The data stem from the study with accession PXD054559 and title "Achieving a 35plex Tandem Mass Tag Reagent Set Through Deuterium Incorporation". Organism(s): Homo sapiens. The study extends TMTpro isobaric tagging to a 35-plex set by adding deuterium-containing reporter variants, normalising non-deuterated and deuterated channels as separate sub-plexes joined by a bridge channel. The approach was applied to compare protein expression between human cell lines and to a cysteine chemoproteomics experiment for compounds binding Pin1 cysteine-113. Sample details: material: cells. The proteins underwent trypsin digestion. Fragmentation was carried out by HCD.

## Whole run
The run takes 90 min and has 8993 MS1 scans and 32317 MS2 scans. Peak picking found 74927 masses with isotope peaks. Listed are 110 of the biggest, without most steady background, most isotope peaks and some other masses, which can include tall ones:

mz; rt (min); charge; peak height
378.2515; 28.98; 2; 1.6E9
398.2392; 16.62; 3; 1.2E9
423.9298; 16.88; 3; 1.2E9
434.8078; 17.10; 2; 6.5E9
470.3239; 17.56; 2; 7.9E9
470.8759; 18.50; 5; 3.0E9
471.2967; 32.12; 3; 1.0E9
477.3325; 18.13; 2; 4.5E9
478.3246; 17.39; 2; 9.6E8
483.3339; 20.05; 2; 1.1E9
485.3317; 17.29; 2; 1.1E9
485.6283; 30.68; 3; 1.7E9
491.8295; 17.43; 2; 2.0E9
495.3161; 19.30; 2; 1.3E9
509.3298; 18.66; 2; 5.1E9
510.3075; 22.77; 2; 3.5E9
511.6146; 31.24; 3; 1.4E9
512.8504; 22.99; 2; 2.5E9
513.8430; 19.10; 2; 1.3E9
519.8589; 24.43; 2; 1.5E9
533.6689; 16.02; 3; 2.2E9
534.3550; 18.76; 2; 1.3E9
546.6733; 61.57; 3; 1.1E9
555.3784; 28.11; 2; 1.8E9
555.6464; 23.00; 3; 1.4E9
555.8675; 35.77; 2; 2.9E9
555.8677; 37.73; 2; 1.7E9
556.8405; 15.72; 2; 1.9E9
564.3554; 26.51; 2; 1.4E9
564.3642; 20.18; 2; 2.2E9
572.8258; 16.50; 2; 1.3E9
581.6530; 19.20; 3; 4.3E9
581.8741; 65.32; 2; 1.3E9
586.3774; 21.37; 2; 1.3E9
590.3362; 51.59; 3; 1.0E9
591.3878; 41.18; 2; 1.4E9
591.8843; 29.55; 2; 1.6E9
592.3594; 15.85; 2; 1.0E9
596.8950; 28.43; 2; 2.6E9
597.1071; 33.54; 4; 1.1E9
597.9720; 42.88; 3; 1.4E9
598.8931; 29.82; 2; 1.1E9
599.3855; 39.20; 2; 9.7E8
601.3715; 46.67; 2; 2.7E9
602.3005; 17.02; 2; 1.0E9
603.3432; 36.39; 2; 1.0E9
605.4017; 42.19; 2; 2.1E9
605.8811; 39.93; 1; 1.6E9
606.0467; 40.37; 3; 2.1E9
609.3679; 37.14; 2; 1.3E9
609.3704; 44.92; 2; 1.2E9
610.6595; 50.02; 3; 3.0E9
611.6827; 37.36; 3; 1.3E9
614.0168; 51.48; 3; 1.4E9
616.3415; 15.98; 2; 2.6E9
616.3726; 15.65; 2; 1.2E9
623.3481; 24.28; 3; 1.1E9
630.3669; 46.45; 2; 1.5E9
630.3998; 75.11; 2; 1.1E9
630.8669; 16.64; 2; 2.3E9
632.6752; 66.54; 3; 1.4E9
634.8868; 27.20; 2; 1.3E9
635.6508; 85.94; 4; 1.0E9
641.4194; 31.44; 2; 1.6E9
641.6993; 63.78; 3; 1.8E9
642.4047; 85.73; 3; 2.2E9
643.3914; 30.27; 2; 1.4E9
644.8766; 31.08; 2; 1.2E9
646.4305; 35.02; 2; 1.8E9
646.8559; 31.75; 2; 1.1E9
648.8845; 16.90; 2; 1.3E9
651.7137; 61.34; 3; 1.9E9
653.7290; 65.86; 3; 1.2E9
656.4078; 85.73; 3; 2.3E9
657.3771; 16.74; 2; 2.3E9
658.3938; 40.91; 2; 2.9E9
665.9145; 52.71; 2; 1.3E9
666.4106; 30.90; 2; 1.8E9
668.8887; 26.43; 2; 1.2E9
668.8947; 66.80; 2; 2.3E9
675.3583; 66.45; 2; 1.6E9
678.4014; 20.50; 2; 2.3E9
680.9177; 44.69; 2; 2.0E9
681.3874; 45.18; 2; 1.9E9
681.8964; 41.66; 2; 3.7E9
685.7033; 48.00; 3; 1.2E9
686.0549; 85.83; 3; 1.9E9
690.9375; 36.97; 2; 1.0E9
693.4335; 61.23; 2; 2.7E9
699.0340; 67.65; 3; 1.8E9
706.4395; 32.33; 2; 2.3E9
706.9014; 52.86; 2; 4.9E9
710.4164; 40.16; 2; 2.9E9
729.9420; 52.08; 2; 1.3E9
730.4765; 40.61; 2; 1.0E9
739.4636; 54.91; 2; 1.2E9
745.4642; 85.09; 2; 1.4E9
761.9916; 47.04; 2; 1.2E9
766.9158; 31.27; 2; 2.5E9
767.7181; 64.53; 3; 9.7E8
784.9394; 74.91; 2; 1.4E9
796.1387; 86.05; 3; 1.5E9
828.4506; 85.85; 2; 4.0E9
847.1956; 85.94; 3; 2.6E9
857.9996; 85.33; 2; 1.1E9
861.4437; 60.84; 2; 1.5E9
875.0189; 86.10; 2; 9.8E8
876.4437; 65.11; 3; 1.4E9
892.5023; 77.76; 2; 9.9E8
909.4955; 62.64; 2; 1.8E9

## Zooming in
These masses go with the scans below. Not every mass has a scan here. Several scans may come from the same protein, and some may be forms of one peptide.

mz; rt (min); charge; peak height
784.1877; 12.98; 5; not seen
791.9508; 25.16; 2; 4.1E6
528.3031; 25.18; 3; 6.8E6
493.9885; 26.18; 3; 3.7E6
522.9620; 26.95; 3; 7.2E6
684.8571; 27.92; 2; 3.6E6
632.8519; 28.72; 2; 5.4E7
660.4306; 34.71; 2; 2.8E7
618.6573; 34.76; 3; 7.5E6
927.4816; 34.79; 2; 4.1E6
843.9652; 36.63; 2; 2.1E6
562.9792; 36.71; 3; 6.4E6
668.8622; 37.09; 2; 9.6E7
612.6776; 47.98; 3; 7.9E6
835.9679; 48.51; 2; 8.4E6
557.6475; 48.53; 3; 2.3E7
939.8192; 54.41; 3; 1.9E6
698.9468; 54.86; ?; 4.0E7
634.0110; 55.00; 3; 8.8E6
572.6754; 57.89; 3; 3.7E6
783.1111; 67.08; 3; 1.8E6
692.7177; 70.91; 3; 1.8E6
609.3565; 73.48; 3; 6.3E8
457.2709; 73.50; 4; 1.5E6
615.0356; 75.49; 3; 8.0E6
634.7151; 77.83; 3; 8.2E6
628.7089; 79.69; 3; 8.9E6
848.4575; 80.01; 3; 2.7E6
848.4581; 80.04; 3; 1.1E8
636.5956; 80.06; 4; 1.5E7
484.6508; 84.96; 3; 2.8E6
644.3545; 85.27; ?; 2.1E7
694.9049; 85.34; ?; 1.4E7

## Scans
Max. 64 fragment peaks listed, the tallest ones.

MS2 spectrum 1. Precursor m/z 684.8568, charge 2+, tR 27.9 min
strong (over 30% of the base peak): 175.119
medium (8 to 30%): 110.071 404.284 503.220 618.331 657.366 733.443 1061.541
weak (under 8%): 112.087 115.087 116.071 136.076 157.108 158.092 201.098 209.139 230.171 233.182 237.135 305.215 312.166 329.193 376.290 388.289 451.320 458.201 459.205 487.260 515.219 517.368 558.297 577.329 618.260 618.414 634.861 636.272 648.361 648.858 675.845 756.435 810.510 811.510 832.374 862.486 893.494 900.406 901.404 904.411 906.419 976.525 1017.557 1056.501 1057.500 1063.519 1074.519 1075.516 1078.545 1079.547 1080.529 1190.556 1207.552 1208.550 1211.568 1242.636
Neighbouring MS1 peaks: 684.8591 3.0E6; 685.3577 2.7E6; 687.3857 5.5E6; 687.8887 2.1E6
ID: (+304.21)-VITDENW(+31.99)R, 0.90
Annotated peaks: 175.119 y1 | 636.272 y4 | 404.284 b1 | 517.368 b2 | 618.414 b3 | 733.443 b4 | 862.486 b5 | 976.525 b6 | 157.108 y1-H2O | 158.092 y1-NH3 | 618.260 y4-H2O | 376.290 a1 | 675.845 parent-H2O(2+) | 112.087 imm(R-NH3) | 305.215 whole tag

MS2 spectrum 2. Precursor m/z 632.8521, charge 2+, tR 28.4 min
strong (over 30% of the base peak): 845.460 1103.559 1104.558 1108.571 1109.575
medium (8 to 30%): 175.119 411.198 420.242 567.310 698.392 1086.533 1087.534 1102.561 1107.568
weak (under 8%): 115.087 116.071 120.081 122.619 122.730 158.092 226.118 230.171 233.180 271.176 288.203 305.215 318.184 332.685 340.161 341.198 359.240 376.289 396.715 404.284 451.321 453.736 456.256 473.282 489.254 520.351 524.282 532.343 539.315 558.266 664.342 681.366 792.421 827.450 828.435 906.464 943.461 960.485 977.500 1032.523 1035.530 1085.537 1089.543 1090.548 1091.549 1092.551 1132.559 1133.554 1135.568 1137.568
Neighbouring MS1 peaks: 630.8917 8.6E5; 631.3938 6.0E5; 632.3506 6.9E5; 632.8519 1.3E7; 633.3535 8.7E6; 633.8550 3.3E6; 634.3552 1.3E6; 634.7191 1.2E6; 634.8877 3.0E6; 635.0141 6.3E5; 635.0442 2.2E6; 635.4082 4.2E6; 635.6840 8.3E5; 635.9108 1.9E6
ID: (+304.21)-DFPQNAIR, 0.99
Annotated peaks: 175.119 y1 | 288.203 y2 | 359.240 y3 | 473.282 y4 | 698.392 y6 | 845.460 y7 | 420.242 b1 | 567.310 b2 | 792.421 b4 | 906.464 b5 | 977.500 b6 | 158.092 y1-NH3 | 271.176 y2-NH3 | 456.256 y4-NH3 | 681.366 y6-NH3 | 828.435 y7-NH3 | 539.315 a2 | 226.118 int. PQ | 340.161 int. PQN | 411.198 int. PQNA | 524.282 int. PQNAI | 120.081 imm(F) | 305.215 whole tag

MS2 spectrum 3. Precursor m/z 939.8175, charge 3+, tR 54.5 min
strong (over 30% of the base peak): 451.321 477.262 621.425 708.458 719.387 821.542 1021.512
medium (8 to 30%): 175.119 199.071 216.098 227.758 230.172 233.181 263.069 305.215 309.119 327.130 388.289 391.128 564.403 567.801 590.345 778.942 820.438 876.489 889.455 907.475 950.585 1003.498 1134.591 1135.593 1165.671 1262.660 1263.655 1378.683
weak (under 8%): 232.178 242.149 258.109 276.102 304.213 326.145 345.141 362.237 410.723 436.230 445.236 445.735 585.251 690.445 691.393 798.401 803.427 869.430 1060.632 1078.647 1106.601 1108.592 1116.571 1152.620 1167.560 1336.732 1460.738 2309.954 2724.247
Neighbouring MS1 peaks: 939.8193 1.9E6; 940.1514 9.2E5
ID: (+304.21)-GDLETSNLQDM(+15.99)QSQEISGLK(+304.21), 0.99
Annotated peaks: 451.321 y1 | 564.403 y2 | 621.425 y3 | 708.458 y4 | 821.542 y5 | 950.585 y6 | 1078.647 y7 | 1165.671 y8 | 362.237 b1 | 477.262 b2 | 590.345 b3 | 719.387 b4 | 820.438 b5 | 907.475 b6 | 1021.512 b7 | 1134.591 b8 | 1262.660 b9 | 690.445 y4-H2O | 1060.632 y7-H2O | 889.455 b6-H2O | 1003.498 b7-H2O | 1116.571 b8-H2O | 691.393 a4 | 1106.601 a8 | 216.098 int. QS | 242.149 int. LQ | 258.109 int. QE | 263.069 int. DM(+15.99) | 276.102 int. M(+15.99)Q | 327.130 int. SQE-H2O | 345.141 int. SQE | 391.128 int. QDM(+15.99) | 305.215 whole tag | 1135.593 b8 iso1 | 1263.655 b9 iso1

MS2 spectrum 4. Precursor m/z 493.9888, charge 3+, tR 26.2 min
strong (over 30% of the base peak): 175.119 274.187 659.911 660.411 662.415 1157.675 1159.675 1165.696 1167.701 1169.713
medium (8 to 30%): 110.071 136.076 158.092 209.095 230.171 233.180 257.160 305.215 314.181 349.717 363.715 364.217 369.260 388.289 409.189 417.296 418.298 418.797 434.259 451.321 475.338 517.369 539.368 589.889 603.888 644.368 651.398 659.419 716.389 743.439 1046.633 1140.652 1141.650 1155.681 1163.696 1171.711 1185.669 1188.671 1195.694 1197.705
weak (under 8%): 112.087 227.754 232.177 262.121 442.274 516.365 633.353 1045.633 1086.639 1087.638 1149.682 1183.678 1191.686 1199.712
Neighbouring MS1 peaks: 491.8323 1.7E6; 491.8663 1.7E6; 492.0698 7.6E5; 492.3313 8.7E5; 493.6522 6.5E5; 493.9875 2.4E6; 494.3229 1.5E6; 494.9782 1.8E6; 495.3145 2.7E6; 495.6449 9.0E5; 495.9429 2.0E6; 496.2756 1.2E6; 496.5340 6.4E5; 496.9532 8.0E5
ID: (+304.21)-K(+304.21)VLQEVR, 0.99
Annotated peaks: 175.119 y1 | 274.187 y2 | 644.368 y5 | 743.439 y6 | 369.260 b1(2+) | 418.797 b2(2+) | 475.338 b3(2+) | 539.368 b4(2+) | 603.888 b5(2+) | 158.092 y1-NH3 | 257.160 y2-NH3 | 314.181 y5-NH3(2+) | 363.715 y6-NH3(2+) | 112.087 imm(R-NH3) | 305.215 whole tag

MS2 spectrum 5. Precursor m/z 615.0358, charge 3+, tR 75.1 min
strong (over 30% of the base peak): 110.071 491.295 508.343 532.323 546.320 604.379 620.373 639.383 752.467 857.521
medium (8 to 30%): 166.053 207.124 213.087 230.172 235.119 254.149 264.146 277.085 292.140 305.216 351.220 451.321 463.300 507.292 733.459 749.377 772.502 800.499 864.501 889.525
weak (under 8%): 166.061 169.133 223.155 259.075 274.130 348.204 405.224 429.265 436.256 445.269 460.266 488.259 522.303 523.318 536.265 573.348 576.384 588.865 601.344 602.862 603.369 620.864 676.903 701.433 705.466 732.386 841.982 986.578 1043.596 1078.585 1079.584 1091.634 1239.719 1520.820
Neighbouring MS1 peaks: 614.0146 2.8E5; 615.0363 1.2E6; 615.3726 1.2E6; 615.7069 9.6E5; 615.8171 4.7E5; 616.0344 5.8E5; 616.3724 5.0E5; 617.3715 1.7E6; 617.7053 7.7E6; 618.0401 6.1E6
ID: (+304.21)-WLPVGPHIMGK(+304.21), 0.99
Annotated peaks: 451.321 y1 | 508.343 y2 | 639.383 y3 | 752.467 y4 | 889.525 y5 | 445.269 y5(2+) | 986.578 y6 | 1043.596 y7 | 522.303 y7(2+) | 1239.719 y9 | 676.903 y10(2+) | 491.295 b1 | 604.379 b2 | 701.433 b3 | 800.499 b4 | 857.521 b5 | 1091.634 b7 | 546.320 b7(2+) | 602.862 b8(2+) | 463.300 a1 | 576.384 a2 | 772.502 a4 | 207.124 int. PH-CO | 235.119 int. PH | 254.149 int. PVG | 292.140 int. GPH | 348.204 int. PHI | 405.224 int. GPHI | 488.259 int. PVGPH | 536.265 int. PHIMG | 601.344 int. PVGPHI | 110.071 imm(H) | 305.216 whole tag | 603.369 b8(2+) iso1

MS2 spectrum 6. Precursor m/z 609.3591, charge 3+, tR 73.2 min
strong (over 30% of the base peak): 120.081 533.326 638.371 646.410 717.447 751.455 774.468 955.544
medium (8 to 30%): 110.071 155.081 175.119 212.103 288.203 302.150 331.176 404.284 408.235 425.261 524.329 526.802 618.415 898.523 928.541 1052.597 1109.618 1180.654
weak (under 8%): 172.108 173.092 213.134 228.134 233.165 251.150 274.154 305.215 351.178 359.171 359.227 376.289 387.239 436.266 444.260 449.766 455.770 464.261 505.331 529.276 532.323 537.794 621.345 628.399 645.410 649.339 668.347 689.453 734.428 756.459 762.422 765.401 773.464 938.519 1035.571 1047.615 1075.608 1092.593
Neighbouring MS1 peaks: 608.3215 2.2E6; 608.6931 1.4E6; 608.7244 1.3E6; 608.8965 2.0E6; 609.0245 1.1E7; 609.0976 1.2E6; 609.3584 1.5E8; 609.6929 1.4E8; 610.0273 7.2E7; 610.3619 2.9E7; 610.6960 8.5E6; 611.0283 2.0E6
ID: (+304.21)-VEIAGPGFINVHLR, 0.99
Annotated peaks: 175.119 y1 | 288.203 y2 | 425.261 y3 | 213.134 y3(2+) | 524.329 y4 | 638.371 y5 | 751.455 y6 | 898.523 y7 | 449.766 y7(2+) | 955.544 y8 | 1052.597 y9 | 526.802 y9(2+) | 1109.618 y10 | 1180.654 y11 | 404.284 b1 | 533.326 b2 | 646.410 b3 | 717.447 b4 | 774.468 b5 | 928.541 b7 | 1075.608 b8 | 408.235 y3-NH3 | 621.345 y5-NH3 | 734.428 y6-NH3 | 938.519 y8-NH3 | 1035.571 y9-NH3 | 1092.593 y10-NH3 | 628.399 b3-H2O | 756.459 b5-H2O | 376.289 a1 | 505.331 a2 | 618.415 a3 | 689.453 a4 | 1047.615 a8 | 155.081 int. GP | 212.103 int. GPG | 228.134 int. IN | 251.150 int. HL | 302.150 int. PGF | 351.178 int. NVH | 359.171 int. GPGF | 464.261 int. INVH | 529.276 int. PGFIN | 110.071 imm(H) | 120.081 imm(F) | 305.215 whole tag

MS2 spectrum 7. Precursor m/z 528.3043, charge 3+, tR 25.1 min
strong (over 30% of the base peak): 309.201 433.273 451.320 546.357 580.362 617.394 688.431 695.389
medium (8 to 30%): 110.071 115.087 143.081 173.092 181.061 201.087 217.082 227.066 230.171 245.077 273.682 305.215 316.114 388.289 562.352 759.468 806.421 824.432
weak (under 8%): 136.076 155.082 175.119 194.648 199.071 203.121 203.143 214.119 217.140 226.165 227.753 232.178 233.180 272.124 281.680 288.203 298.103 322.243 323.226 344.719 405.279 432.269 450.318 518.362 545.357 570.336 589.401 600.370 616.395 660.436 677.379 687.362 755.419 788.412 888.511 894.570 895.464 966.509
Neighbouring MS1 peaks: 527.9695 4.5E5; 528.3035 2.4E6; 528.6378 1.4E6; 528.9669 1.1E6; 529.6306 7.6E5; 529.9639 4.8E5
ID: (+304.21)-QLAAAEDEK(+304.21), 0.99
Annotated peaks: 451.320 y1 | 226.165 y1(2+) | 580.362 y2 | 695.389 y3 | 824.432 y4 | 895.464 y5 | 966.509 y6 | 433.273 b1 | 546.357 b2 | 617.394 b3 | 688.431 b4 | 759.468 b5 | 888.511 b6 | 562.352 y2-H2O | 281.680 y2-H2O(2+) | 677.379 y3-H2O | 806.421 y4-H2O | 600.370 b3-NH3 | 405.279 a1 | 518.362 a2 | 589.401 a3 | 660.436 a4 | 115.087 int. AA-CO | 143.081 int. AA | 173.092 int. AE-CO | 201.087 int. AE | 214.119 int. AAA | 217.082 int. ED-CO | 227.066 int. ED-H2O | 245.077 int. ED | 272.124 int. AAE | 298.103 int. AED-H2O | 316.114 int. AED | 305.215 whole tag

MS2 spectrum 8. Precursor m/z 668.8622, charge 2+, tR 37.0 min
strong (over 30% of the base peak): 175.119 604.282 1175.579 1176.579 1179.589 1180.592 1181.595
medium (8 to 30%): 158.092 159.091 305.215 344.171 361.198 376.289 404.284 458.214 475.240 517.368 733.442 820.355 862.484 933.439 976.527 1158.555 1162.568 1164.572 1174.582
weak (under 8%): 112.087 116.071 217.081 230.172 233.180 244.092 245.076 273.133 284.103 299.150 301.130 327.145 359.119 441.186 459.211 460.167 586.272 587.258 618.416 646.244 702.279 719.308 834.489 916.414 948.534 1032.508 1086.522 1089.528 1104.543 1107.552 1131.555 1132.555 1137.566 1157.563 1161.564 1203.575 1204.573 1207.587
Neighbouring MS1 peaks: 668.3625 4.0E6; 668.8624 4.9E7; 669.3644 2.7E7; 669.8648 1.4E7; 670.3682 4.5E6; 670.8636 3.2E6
Against scan 1, the neutral mass is about 31.99 Da lighter. Recurring here: that scan's b1, b2, b3, b4, b5, b6 and y1. Moved by the same mass: that scan's y4 to 604.282.
ID: (+304.21)-VITDENWR, 0.99
Annotated peaks: 175.119 y1 | 361.198 y2 | 475.240 y3 | 604.282 y4 | 719.308 y5 | 820.355 y6 | 933.439 y7 | 404.284 b1 | 517.368 b2 | 618.416 b3 | 733.442 b4 | 862.484 b5 | 976.527 b6 | 158.092 y1-NH3 | 344.171 y2-NH3 | 458.214 y3-NH3 | 586.272 y4-H2O | 587.258 y4-NH3 | 702.279 y5-NH3 | 916.414 y7-NH3 | 376.289 a1 | 834.489 a5 | 948.534 a6 | 217.081 int. TD | 244.092 int. EN | 245.076 int. DE | 273.133 int. NW-CO | 301.130 int. NW | 359.119 int. DEN | 459.211 int. ITDE | 460.167 int. TDEN | 112.087 imm(R-NH3) | 159.091 imm(W) | 305.215 whole tag

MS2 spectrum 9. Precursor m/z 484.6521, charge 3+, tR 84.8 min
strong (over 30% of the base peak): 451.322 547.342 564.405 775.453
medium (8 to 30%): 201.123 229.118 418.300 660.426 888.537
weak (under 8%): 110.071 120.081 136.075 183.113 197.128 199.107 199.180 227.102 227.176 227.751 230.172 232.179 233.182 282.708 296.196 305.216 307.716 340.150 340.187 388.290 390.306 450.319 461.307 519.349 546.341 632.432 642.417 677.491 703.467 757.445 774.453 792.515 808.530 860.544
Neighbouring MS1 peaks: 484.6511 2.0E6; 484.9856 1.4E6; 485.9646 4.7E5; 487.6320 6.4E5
ID: (+304.21)-LEIDLLK(+304.21), 0.90
Annotated peaks: 451.322 y1 | 564.405 y2 | 282.708 y2(2+) | 677.491 y3 | 792.515 y4 | 418.300 b1 | 547.342 b2 | 660.426 b3 | 775.453 b4 | 888.537 b5 | 642.417 b3-H2O | 757.445 b4-H2O | 390.306 a1 | 519.349 a2 | 632.432 a3 | 860.544 a5 | 199.180 int. LL-CO | 201.123 int. ID-CO | 227.176 int. LL | 229.118 int. ID | 305.216 whole tag

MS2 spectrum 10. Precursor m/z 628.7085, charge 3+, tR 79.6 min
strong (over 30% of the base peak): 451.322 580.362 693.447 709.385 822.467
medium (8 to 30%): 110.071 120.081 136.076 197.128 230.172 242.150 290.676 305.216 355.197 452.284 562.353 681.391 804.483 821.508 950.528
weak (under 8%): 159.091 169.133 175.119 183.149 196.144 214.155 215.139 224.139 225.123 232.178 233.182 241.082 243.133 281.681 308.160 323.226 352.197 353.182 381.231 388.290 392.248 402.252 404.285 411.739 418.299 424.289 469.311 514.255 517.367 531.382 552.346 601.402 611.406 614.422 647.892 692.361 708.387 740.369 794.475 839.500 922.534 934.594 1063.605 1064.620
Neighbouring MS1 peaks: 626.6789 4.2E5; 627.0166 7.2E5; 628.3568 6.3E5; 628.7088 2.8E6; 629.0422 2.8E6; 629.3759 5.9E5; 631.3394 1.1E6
ID: (+304.21)-FQELQLQLEK(+304.21), 0.99
Annotated peaks: 451.322 y1 | 580.362 y2 | 693.447 y3 | 821.508 y4 | 934.594 y5 | 452.284 b1 | 709.385 b3 | 822.467 b4 | 950.528 b5 | 1063.605 b6 | 562.353 y2-H2O | 281.681 y2-H2O(2+) | 804.483 y4-NH3 | 402.252 y4-H2O(2+) | 692.361 b3-NH3 | 424.289 a1 | 552.346 a2 | 681.391 a3 | 794.475 a4 | 922.534 a5 | 214.155 int. LQ-CO | 215.139 int. EL-CO | 225.123 int. EL-H2O | 242.150 int. LQ | 243.133 int. EL | 120.081 imm(F) | 305.216 whole tag

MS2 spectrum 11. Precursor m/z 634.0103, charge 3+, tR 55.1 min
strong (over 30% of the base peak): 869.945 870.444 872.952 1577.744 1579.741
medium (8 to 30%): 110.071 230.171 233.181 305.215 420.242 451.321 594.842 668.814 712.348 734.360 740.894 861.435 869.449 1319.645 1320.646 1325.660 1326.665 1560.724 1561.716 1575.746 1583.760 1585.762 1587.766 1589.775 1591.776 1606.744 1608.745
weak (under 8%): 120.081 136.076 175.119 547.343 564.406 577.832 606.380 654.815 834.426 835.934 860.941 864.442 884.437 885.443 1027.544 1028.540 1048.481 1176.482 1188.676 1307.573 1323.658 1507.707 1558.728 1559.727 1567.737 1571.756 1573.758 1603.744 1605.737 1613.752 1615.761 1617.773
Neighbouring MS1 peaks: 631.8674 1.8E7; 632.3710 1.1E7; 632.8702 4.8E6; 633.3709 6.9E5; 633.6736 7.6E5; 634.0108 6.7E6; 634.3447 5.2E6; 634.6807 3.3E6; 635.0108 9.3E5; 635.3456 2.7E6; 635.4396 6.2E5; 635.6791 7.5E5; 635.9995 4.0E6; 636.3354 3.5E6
ID: (+304.21)-DYETATLSEIK(+304.21) with a sodium ion in place of a proton (+21.982 Da); the site is not settled, 0.40
Annotated peaks: 451.321 y1 | 564.406 y2 | 1188.676 y8 | 594.842 y8(2+) | 740.894 y10(2+) | 420.242 b1 | 712.348 b3 | 884.437 b5 | 136.076 imm(Y) | 305.215 whole tag | 885.443 b5 iso1

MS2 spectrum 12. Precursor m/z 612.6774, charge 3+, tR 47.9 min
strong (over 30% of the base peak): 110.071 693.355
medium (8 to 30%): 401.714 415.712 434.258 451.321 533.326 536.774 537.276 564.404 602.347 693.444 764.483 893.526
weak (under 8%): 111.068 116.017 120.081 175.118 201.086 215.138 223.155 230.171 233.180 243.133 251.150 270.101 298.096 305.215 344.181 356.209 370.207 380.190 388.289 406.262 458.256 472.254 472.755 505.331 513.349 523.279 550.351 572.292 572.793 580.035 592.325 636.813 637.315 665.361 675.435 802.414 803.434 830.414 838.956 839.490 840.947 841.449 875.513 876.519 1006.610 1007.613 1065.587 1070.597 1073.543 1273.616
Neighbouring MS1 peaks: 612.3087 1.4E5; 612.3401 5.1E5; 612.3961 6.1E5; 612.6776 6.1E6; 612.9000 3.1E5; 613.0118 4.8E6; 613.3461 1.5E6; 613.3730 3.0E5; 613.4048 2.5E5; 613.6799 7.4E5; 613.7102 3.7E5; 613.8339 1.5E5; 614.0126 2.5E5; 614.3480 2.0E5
ID: (+304.21)-EVC(+57.02)HLEAELK(+304.21), 0.99
Annotated peaks: 451.321 y1 | 564.404 y2 | 693.444 y3 | 764.483 y4 | 893.526 y5 | 1006.610 y6 | 434.258 b1 | 533.326 b2 | 693.355 b3 | 830.414 b4 | 415.712 b4(2+) | 472.254 b5(2+) | 536.774 b6(2+) | 572.292 b7(2+) | 636.813 b8(2+) | 675.435 y3-H2O | 875.513 y5-H2O | 406.262 a1 | 505.331 a2 | 665.361 a3 | 201.086 int. EA | 215.138 int. LE-CO | 223.155 int. HL-CO | 243.133 int. LE | 251.150 int. HL | 270.101 int. C(+57.02)H-CO | 298.096 int. C(+57.02)H | 380.190 int. HLE | 110.071 imm(H) | 305.215 whole tag | 572.793 b7(2+) iso1 | 1007.613 y6 iso1

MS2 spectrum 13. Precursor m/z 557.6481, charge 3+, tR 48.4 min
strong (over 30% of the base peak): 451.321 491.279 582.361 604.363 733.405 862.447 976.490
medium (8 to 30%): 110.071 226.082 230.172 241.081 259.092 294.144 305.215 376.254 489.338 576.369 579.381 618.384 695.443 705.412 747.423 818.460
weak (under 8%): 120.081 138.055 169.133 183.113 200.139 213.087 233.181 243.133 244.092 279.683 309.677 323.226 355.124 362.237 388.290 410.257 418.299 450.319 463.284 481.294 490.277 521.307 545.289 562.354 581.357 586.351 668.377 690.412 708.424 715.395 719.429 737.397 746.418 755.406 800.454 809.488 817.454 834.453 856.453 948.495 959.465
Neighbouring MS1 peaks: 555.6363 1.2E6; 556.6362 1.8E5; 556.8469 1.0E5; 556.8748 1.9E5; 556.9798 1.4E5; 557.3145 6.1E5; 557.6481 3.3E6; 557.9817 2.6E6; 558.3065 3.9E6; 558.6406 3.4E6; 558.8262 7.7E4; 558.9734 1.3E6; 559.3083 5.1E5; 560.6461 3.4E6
ID: (+304.21)-GEIEENLMK(+304.21), 0.99
Annotated peaks: 451.321 y1 | 582.361 y2 | 695.443 y3 | 809.488 y4 | 362.237 b1 | 491.279 b2 | 604.363 b3 | 733.405 b4 | 862.447 b5 | 976.490 b6 | 586.351 b3-H2O | 715.395 b4-H2O | 959.465 b6-NH3 | 463.284 a2 | 576.369 a3 | 705.412 a4 | 834.453 a5 | 948.495 a6 | 226.082 int. EN-H2O | 241.081 int. EE-H2O | 243.133 int. EI | 244.092 int. EN | 259.092 int. EE | 305.215 whole tag

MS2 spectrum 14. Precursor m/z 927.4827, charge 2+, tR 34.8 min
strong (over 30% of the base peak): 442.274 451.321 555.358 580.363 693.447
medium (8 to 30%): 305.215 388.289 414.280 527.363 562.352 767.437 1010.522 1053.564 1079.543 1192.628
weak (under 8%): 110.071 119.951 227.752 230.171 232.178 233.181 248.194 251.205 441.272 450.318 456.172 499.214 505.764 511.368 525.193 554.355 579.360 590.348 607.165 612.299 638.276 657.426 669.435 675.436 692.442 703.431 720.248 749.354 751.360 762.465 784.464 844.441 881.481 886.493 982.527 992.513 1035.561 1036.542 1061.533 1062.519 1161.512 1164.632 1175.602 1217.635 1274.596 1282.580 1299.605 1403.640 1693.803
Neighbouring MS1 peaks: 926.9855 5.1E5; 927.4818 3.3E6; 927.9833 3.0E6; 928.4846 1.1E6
ID: (+304.21)-HLPDNEC(+47.98)IEK(+304.21), 0.90
Annotated peaks: 451.321 y1 | 580.363 y2 | 693.447 y3 | 844.441 y4 | 1299.605 y8 | 442.274 b1 | 555.358 b2 | 767.437 b4 | 881.481 b5 | 1010.522 b6 | 505.764 b6(2+) | 1161.512 b7 | 1274.596 b8 | 1403.640 b9 | 562.352 y2-H2O | 675.436 y3-H2O | 1282.580 y8-NH3 | 992.513 b6-H2O | 414.280 a1 | 527.363 a2 | 982.527 a6 | 456.172 int. PDNE | 607.165 int. PDNEC(+47.98) | 720.248 int. PDNEC(+47.98)I | 110.071 imm(H) | 305.215 whole tag

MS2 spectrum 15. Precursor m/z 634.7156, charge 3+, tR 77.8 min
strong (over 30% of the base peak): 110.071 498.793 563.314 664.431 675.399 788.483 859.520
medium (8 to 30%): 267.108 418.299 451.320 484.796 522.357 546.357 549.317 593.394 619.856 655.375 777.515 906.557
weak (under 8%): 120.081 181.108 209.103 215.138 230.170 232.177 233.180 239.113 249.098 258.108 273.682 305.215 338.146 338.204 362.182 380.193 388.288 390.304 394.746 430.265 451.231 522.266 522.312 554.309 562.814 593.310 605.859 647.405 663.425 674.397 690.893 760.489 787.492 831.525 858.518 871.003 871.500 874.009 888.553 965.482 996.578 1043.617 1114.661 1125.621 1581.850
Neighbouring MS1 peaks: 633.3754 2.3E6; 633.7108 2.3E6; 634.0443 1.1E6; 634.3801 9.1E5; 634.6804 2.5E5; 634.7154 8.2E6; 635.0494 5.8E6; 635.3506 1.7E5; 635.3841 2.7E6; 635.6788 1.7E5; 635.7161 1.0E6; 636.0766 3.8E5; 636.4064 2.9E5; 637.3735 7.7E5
ID: (+304.21)-IQELAHELAAAK(+304.21), 0.99
Annotated peaks: 451.320 y1 | 522.357 y2 | 593.394 y3 | 664.431 y4 | 777.515 y5 | 906.557 y6 | 1043.617 y7 | 522.312 y7(2+) | 1114.661 y8 | 418.299 b1 | 546.357 b2 | 675.399 b3 | 788.483 b4 | 859.520 b5 | 996.578 b6 | 498.793 b6(2+) | 1125.621 b7 | 563.314 b7(2+) | 619.856 b8(2+) | 655.375 b9(2+) | 690.893 b10(2+) | 760.489 y5-NH3 | 888.553 y6-H2O | 549.317 y8-NH3(2+) | 605.859 y9-NH3(2+) | 554.309 b7-H2O(2+) | 390.304 a1 | 647.405 a3 | 831.525 a5 | 181.108 int. AH-CO | 209.103 int. AH | 239.113 int. HE-CO | 249.098 int. HE-H2O | 258.108 int. QE | 267.108 int. HE | 338.146 int. AHE | 362.182 int. HEL-H2O | 380.193 int. HEL | 451.231 int. ELAH | 110.071 imm(H) | 305.215 whole tag

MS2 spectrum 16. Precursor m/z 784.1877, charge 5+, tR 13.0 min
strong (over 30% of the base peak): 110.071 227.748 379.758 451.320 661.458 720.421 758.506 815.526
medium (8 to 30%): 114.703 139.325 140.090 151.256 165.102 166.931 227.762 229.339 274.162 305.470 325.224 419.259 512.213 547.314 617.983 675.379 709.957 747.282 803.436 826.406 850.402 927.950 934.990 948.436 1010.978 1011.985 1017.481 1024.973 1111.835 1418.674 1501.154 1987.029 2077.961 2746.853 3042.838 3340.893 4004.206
ID: (+304.21)-NQQQQQGNNHTNGTGHPGNQDSSHTQGPPLK(+304.21) with an M+2 precursor, 0.35; else (+304.21)-NQQQQQGNNHTNGTGHPGN(+0.98)QDSSHTQGPPLK(+304.21) with an M+1 precursor, 0.25; else (+304.21)-NQQQQQGNNHTNGTGHPGNQDSSHTQ(+0.98)GPPLK(+304.21) with an M+1 precursor, 0.10; else (+304.21)-NQQQQQGNNHTNGTGHPGNQ(+0.98)DSSHTQGPPLK(+304.21) with an M+1 precursor, 0.05
Annotated peaks, taking the likeliest candidate: 451.320 y1 | 661.458 y3 | 758.506 y4 | 379.758 y4(2+) | 815.526 y5 | 419.259 b1 | 547.314 b2 | 675.379 b3 | 803.436 b4 | 927.950 b14(2+) | 1024.973 b16(2+) | 1987.029 y16-NH3 | 512.213 int. PGNQD | 110.071 imm(H)

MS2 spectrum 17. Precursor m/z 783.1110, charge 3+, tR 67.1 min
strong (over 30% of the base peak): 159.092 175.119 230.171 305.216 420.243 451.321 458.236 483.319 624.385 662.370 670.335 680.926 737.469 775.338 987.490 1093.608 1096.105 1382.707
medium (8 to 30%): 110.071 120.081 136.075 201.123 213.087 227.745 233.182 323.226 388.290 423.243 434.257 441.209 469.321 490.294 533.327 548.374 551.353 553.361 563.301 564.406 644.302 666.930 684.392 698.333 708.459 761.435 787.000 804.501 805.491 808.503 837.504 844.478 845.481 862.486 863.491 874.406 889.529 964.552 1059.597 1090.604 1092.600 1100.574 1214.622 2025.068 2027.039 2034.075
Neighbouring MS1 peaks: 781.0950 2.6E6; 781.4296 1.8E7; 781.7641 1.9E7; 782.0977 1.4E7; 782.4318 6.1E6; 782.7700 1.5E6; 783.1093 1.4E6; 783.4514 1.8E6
ID: (+304.21)-DLK(+304.21)PANILVMGEGPER, 0.90
Annotated peaks: 175.119 y1 | 458.236 y4 | 644.302 y6 | 775.338 y7 | 874.406 y8 | 987.490 y9 | 1100.574 y10 | 1214.622 y11 | 1382.707 y13 | 964.552 y15(2+) | 420.243 b1 | 533.327 b2 | 483.319 b3(2+) | 624.385 b6(2+) | 680.926 b7(2+) | 737.469 b8(2+) | 787.000 b9(2+) | 441.209 y4-NH3 | 305.216 whole tag

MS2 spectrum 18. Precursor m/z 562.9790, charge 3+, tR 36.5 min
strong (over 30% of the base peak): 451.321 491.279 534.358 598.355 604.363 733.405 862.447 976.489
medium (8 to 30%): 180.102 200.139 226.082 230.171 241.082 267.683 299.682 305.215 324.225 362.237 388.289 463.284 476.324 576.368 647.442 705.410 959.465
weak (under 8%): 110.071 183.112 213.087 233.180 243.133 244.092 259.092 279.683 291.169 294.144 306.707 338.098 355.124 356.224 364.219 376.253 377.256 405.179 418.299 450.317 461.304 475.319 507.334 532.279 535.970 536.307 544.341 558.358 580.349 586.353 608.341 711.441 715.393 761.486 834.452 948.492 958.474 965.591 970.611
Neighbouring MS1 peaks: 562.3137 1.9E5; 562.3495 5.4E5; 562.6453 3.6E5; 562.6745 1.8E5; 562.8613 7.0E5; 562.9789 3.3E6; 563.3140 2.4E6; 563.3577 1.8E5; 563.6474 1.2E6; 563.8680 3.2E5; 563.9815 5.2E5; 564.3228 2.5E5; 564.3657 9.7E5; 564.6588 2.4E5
Relative to scan 13, the neutral mass is about 15.99 Da heavier. The peaks in common include that scan's b1, b2, b3, b4, b5, b6 and y1. Moved by the same mass: that scan's y2 to 598.355, y3 to 711.441.
ID: (+304.21)-GEIEENLM(+15.99)K(+304.21), 0.99
Annotated peaks: 451.321 y1 | 598.355 y2 | 299.682 y2(2+) | 711.441 y3 | 356.224 y3(2+) | 362.237 b1 | 491.279 b2 | 604.363 b3 | 733.405 b4 | 862.447 b5 | 976.489 b6 | 534.358 y2-CH4SO | 580.349 y2-H2O | 267.683 y2-CH4SO(2+) | 291.169 y2-NH3(2+) | 647.442 y3-CH4SO | 324.225 y3-CH4SO(2+) | 761.486 y4-CH4SO | 586.353 b3-H2O | 715.393 b4-H2O | 958.474 b6-H2O | 959.465 b6-NH3 | 463.284 a2 | 576.368 a3 | 705.410 a4 | 834.452 a5 | 948.492 a6 | 226.082 int. EN-H2O | 241.082 int. EE-H2O | 243.133 int. EI | 244.092 int. EN | 259.092 int. EE | 305.215 whole tag

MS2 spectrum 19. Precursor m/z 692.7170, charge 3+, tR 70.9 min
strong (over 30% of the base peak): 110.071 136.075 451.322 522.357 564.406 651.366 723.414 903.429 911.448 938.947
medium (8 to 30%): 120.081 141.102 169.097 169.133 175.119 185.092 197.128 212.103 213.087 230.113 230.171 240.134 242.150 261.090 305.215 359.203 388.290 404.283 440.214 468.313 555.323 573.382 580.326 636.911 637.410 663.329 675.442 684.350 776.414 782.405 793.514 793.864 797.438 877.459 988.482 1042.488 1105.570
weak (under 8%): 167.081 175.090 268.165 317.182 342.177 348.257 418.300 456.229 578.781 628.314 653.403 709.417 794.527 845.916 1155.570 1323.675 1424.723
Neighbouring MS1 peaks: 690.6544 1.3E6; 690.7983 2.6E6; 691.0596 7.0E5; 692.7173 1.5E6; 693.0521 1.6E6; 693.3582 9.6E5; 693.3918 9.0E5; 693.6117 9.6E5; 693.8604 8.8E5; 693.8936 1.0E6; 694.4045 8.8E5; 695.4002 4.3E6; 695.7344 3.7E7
ID: (+304.21)-SSTAMEMLQTQLK(+304.21), 0.99
Annotated peaks: 451.322 y1 | 564.406 y2 | 793.514 y4 | 580.326 b3 | 651.366 b4 | 782.405 b5 | 911.448 b6 | 1042.488 b7 | 1155.570 b8 | 675.442 y3-NH3 | 305.215 whole tag

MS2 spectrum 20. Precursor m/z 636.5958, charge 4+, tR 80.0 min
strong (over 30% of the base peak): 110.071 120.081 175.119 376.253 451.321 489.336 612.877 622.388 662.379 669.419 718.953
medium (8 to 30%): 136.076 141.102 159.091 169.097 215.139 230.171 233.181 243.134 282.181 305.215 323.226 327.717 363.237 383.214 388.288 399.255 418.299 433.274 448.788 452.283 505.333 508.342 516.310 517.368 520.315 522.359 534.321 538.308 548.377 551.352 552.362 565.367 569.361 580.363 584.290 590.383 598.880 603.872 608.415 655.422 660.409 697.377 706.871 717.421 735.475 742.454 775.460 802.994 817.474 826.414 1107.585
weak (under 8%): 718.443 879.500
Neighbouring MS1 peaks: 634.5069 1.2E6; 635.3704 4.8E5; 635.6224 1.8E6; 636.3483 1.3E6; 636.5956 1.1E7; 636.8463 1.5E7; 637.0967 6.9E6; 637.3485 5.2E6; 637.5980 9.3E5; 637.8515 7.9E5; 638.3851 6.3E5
ID: (+304.21)-AGTQIENIEEDFRDGLK(+304.21), 0.99
Annotated peaks: 451.321 y1 | 520.315 y6(2+) | 706.871 y9(2+) | 376.253 b1 | 433.274 b2 | 534.321 b3 | 662.379 b4 | 775.460 b5 | 718.443 y4-H2O | 516.310 b3-H2O | 120.081 imm(F) | 305.215 whole tag

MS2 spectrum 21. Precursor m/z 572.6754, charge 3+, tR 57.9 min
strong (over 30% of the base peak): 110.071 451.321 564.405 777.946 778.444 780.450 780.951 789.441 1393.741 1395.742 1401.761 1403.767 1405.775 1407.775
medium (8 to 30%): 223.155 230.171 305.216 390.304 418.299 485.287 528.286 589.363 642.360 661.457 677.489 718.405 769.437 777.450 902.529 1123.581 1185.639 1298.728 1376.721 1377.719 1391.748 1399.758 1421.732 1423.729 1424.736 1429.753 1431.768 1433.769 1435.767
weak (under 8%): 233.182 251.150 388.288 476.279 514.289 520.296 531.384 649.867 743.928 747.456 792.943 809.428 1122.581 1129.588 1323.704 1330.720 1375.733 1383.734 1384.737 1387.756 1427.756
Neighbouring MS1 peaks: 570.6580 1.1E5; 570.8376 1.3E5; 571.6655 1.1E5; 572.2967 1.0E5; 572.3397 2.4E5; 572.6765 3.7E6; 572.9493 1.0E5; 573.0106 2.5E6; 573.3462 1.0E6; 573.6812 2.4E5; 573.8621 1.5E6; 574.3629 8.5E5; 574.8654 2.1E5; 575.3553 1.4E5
ID: (+304.21)-LLSESAQPLK(+304.21), carrying a sodium ion in place of a proton (+21.982 Da) at an undetermined site, 0.40
Annotated peaks: 451.321 y1 | 564.405 y2 | 661.457 y3 | 1185.639 y8 | 1298.728 y9 | 649.867 y9(2+) | 418.299 b1 | 531.384 b2 | 769.437 b4 | 390.304 a1 | 305.216 whole tag

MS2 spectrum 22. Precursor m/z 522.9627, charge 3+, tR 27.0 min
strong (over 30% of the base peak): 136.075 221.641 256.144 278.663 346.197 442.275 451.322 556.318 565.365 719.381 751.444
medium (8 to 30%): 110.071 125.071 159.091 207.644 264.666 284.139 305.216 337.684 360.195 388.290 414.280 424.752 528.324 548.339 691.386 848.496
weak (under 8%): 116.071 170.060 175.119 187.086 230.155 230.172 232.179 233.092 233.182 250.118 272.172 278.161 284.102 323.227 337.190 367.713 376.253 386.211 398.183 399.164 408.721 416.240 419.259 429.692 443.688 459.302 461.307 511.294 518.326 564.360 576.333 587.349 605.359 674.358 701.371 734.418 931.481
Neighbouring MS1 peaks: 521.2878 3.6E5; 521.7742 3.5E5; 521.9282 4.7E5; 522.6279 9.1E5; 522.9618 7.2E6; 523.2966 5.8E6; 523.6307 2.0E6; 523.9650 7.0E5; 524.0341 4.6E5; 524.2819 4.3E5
ID: (+304.21)-HNYPWNK(+304.21), 0.99
Annotated peaks: 451.322 y1 | 565.365 y2 | 751.444 y3 | 848.496 y4 | 424.752 y4(2+) | 442.275 b1 | 221.641 b1(2+) | 556.318 b2 | 278.663 b2(2+) | 719.381 b3 | 360.195 b3(2+) | 408.721 b4(2+) | 548.339 y2-NH3 | 734.418 y3-NH3 | 367.713 y3-NH3(2+) | 416.240 y4-NH3(2+) | 701.371 b3-H2O | 414.280 a1 | 528.324 a2 | 691.386 a3 | 256.144 int. PW-CO | 284.139 int. PW | 398.183 int. PWN | 110.071 imm(H) | 136.075 imm(Y) | 159.091 imm(W) | 305.216 whole tag

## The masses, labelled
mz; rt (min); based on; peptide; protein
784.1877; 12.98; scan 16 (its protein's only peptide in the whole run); (+304.21)-NQQQQQGNNHTNGTGHPGNQDSSHTQGPPLK(+304.21) with an M+2 precursor (only a guess); CDK8, if the peptide is right (rests on one peptide)
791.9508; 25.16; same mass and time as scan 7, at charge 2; (+304.21)-QLAAAEDEK(+304.21); BICD2 (or a close relative)
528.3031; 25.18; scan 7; (+304.21)-QLAAAEDEK(+304.21); BICD2 (or a close relative)
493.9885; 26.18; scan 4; (+304.21)-K(+304.21)VLQEVR; TMT1B
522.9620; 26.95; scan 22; (+304.21)-HNYPWNK(+304.21); FAM91A1
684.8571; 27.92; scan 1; (+304.21)-VITDENW(+31.99)R; TMX1
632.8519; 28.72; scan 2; (+304.21)-DFPQNAIR; TMX1
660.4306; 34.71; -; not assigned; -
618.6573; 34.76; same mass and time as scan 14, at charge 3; (+304.21)-HLPDNEC(+47.98)IEK(+304.21); RARS1
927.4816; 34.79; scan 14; (+304.21)-HLPDNEC(+47.98)IEK(+304.21); RARS1
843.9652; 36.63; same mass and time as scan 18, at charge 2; (+304.21)-GEIEENLM(+15.99)K(+304.21); CENPF
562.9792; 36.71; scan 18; (+304.21)-GEIEENLM(+15.99)K(+304.21); CENPF
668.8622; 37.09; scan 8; (+304.21)-VITDENWR; TMX1
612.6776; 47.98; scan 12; (+304.21)-EVC(+57.02)HLEAELK(+304.21); CENPF
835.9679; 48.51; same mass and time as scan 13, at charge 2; (+304.21)-GEIEENLMK(+304.21); CENPF
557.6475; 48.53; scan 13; (+304.21)-GEIEENLMK(+304.21); CENPF
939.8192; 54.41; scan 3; (+304.21)-GDLETSNLQDM(+15.99)QSQEISGLK(+304.21); CENPF
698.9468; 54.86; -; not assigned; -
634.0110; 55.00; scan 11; (+304.21)-DYETATLSEIK(+304.21) plus a sodium ion in place of a proton (+21.982 Da), site not determined (only a guess); ACTN1, if the peptide is right
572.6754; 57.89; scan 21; (+304.21)-LLSESAQPLK(+304.21) with a sodium ion in place of a proton (+21.982 Da); the site is not settled (only a guess); TMX1, if the peptide is right
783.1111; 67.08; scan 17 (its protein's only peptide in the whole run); (+304.21)-DLK(+304.21)PANILVMGEGPER; CDK8 (or a close relative) (rests on one peptide)
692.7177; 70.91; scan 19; (+304.21)-SSTAMEMLQTQLK(+304.21); CENPF
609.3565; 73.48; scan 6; (+304.21)-VEIAGPGFINVHLR; RARS1
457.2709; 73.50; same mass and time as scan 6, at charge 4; (+304.21)-VEIAGPGFINVHLR; RARS1
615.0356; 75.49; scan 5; (+304.21)-WLPVGPHIMGK(+304.21); TMT1B
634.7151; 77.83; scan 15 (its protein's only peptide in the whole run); (+304.21)-IQELAHELAAAK(+304.21); PEX14 (rests on one peptide)
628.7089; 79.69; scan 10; (+304.21)-FQELQLQLEK(+304.21); CENPF
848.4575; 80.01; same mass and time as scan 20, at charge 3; (+304.21)-AGTQIENIEEDFRDGLK(+304.21); ACTN1
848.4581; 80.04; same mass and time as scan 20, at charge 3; (+304.21)-AGTQIENIEEDFRDGLK(+304.21); ACTN1
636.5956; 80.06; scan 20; (+304.21)-AGTQIENIEEDFRDGLK(+304.21); ACTN1
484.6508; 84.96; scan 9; (+304.21)-LEIDLLK(+304.21); CENPF (or a close relative)
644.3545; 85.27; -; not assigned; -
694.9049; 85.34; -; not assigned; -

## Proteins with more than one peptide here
- Scans 1, 2 and 8: 2 peptides of Thioredoxin-related transmembrane protein 1 (TMX1, Q9H3N1). These scans cover residues 33-40 and 260-267 of its 280 residues. Scan 21 may belong here too.
- Scans 3, 9, 10, 12, 13, 18 and 19: 6 peptides of Centromere protein F (CENPF, P49454). These scans cover residues 315-324, 501-510, 861-869, 1243-1262, 2436-2448 and 2744-2750 of its 3114 residues. 1 of the peptides could also come from a close relative.
- Scans 4 and 5: 2 peptides of Thiol S-methyltransferase TMT1B (TMT1B, Q6UX53). These scans cover residues 155-161 and 231-241 of its 244 residues.
- Scans 6 and 14: 2 peptides of Arginine--tRNA ligase, cytoplasmic (RARS1, P54136). These scans cover residues 144-167 of its 660 residues.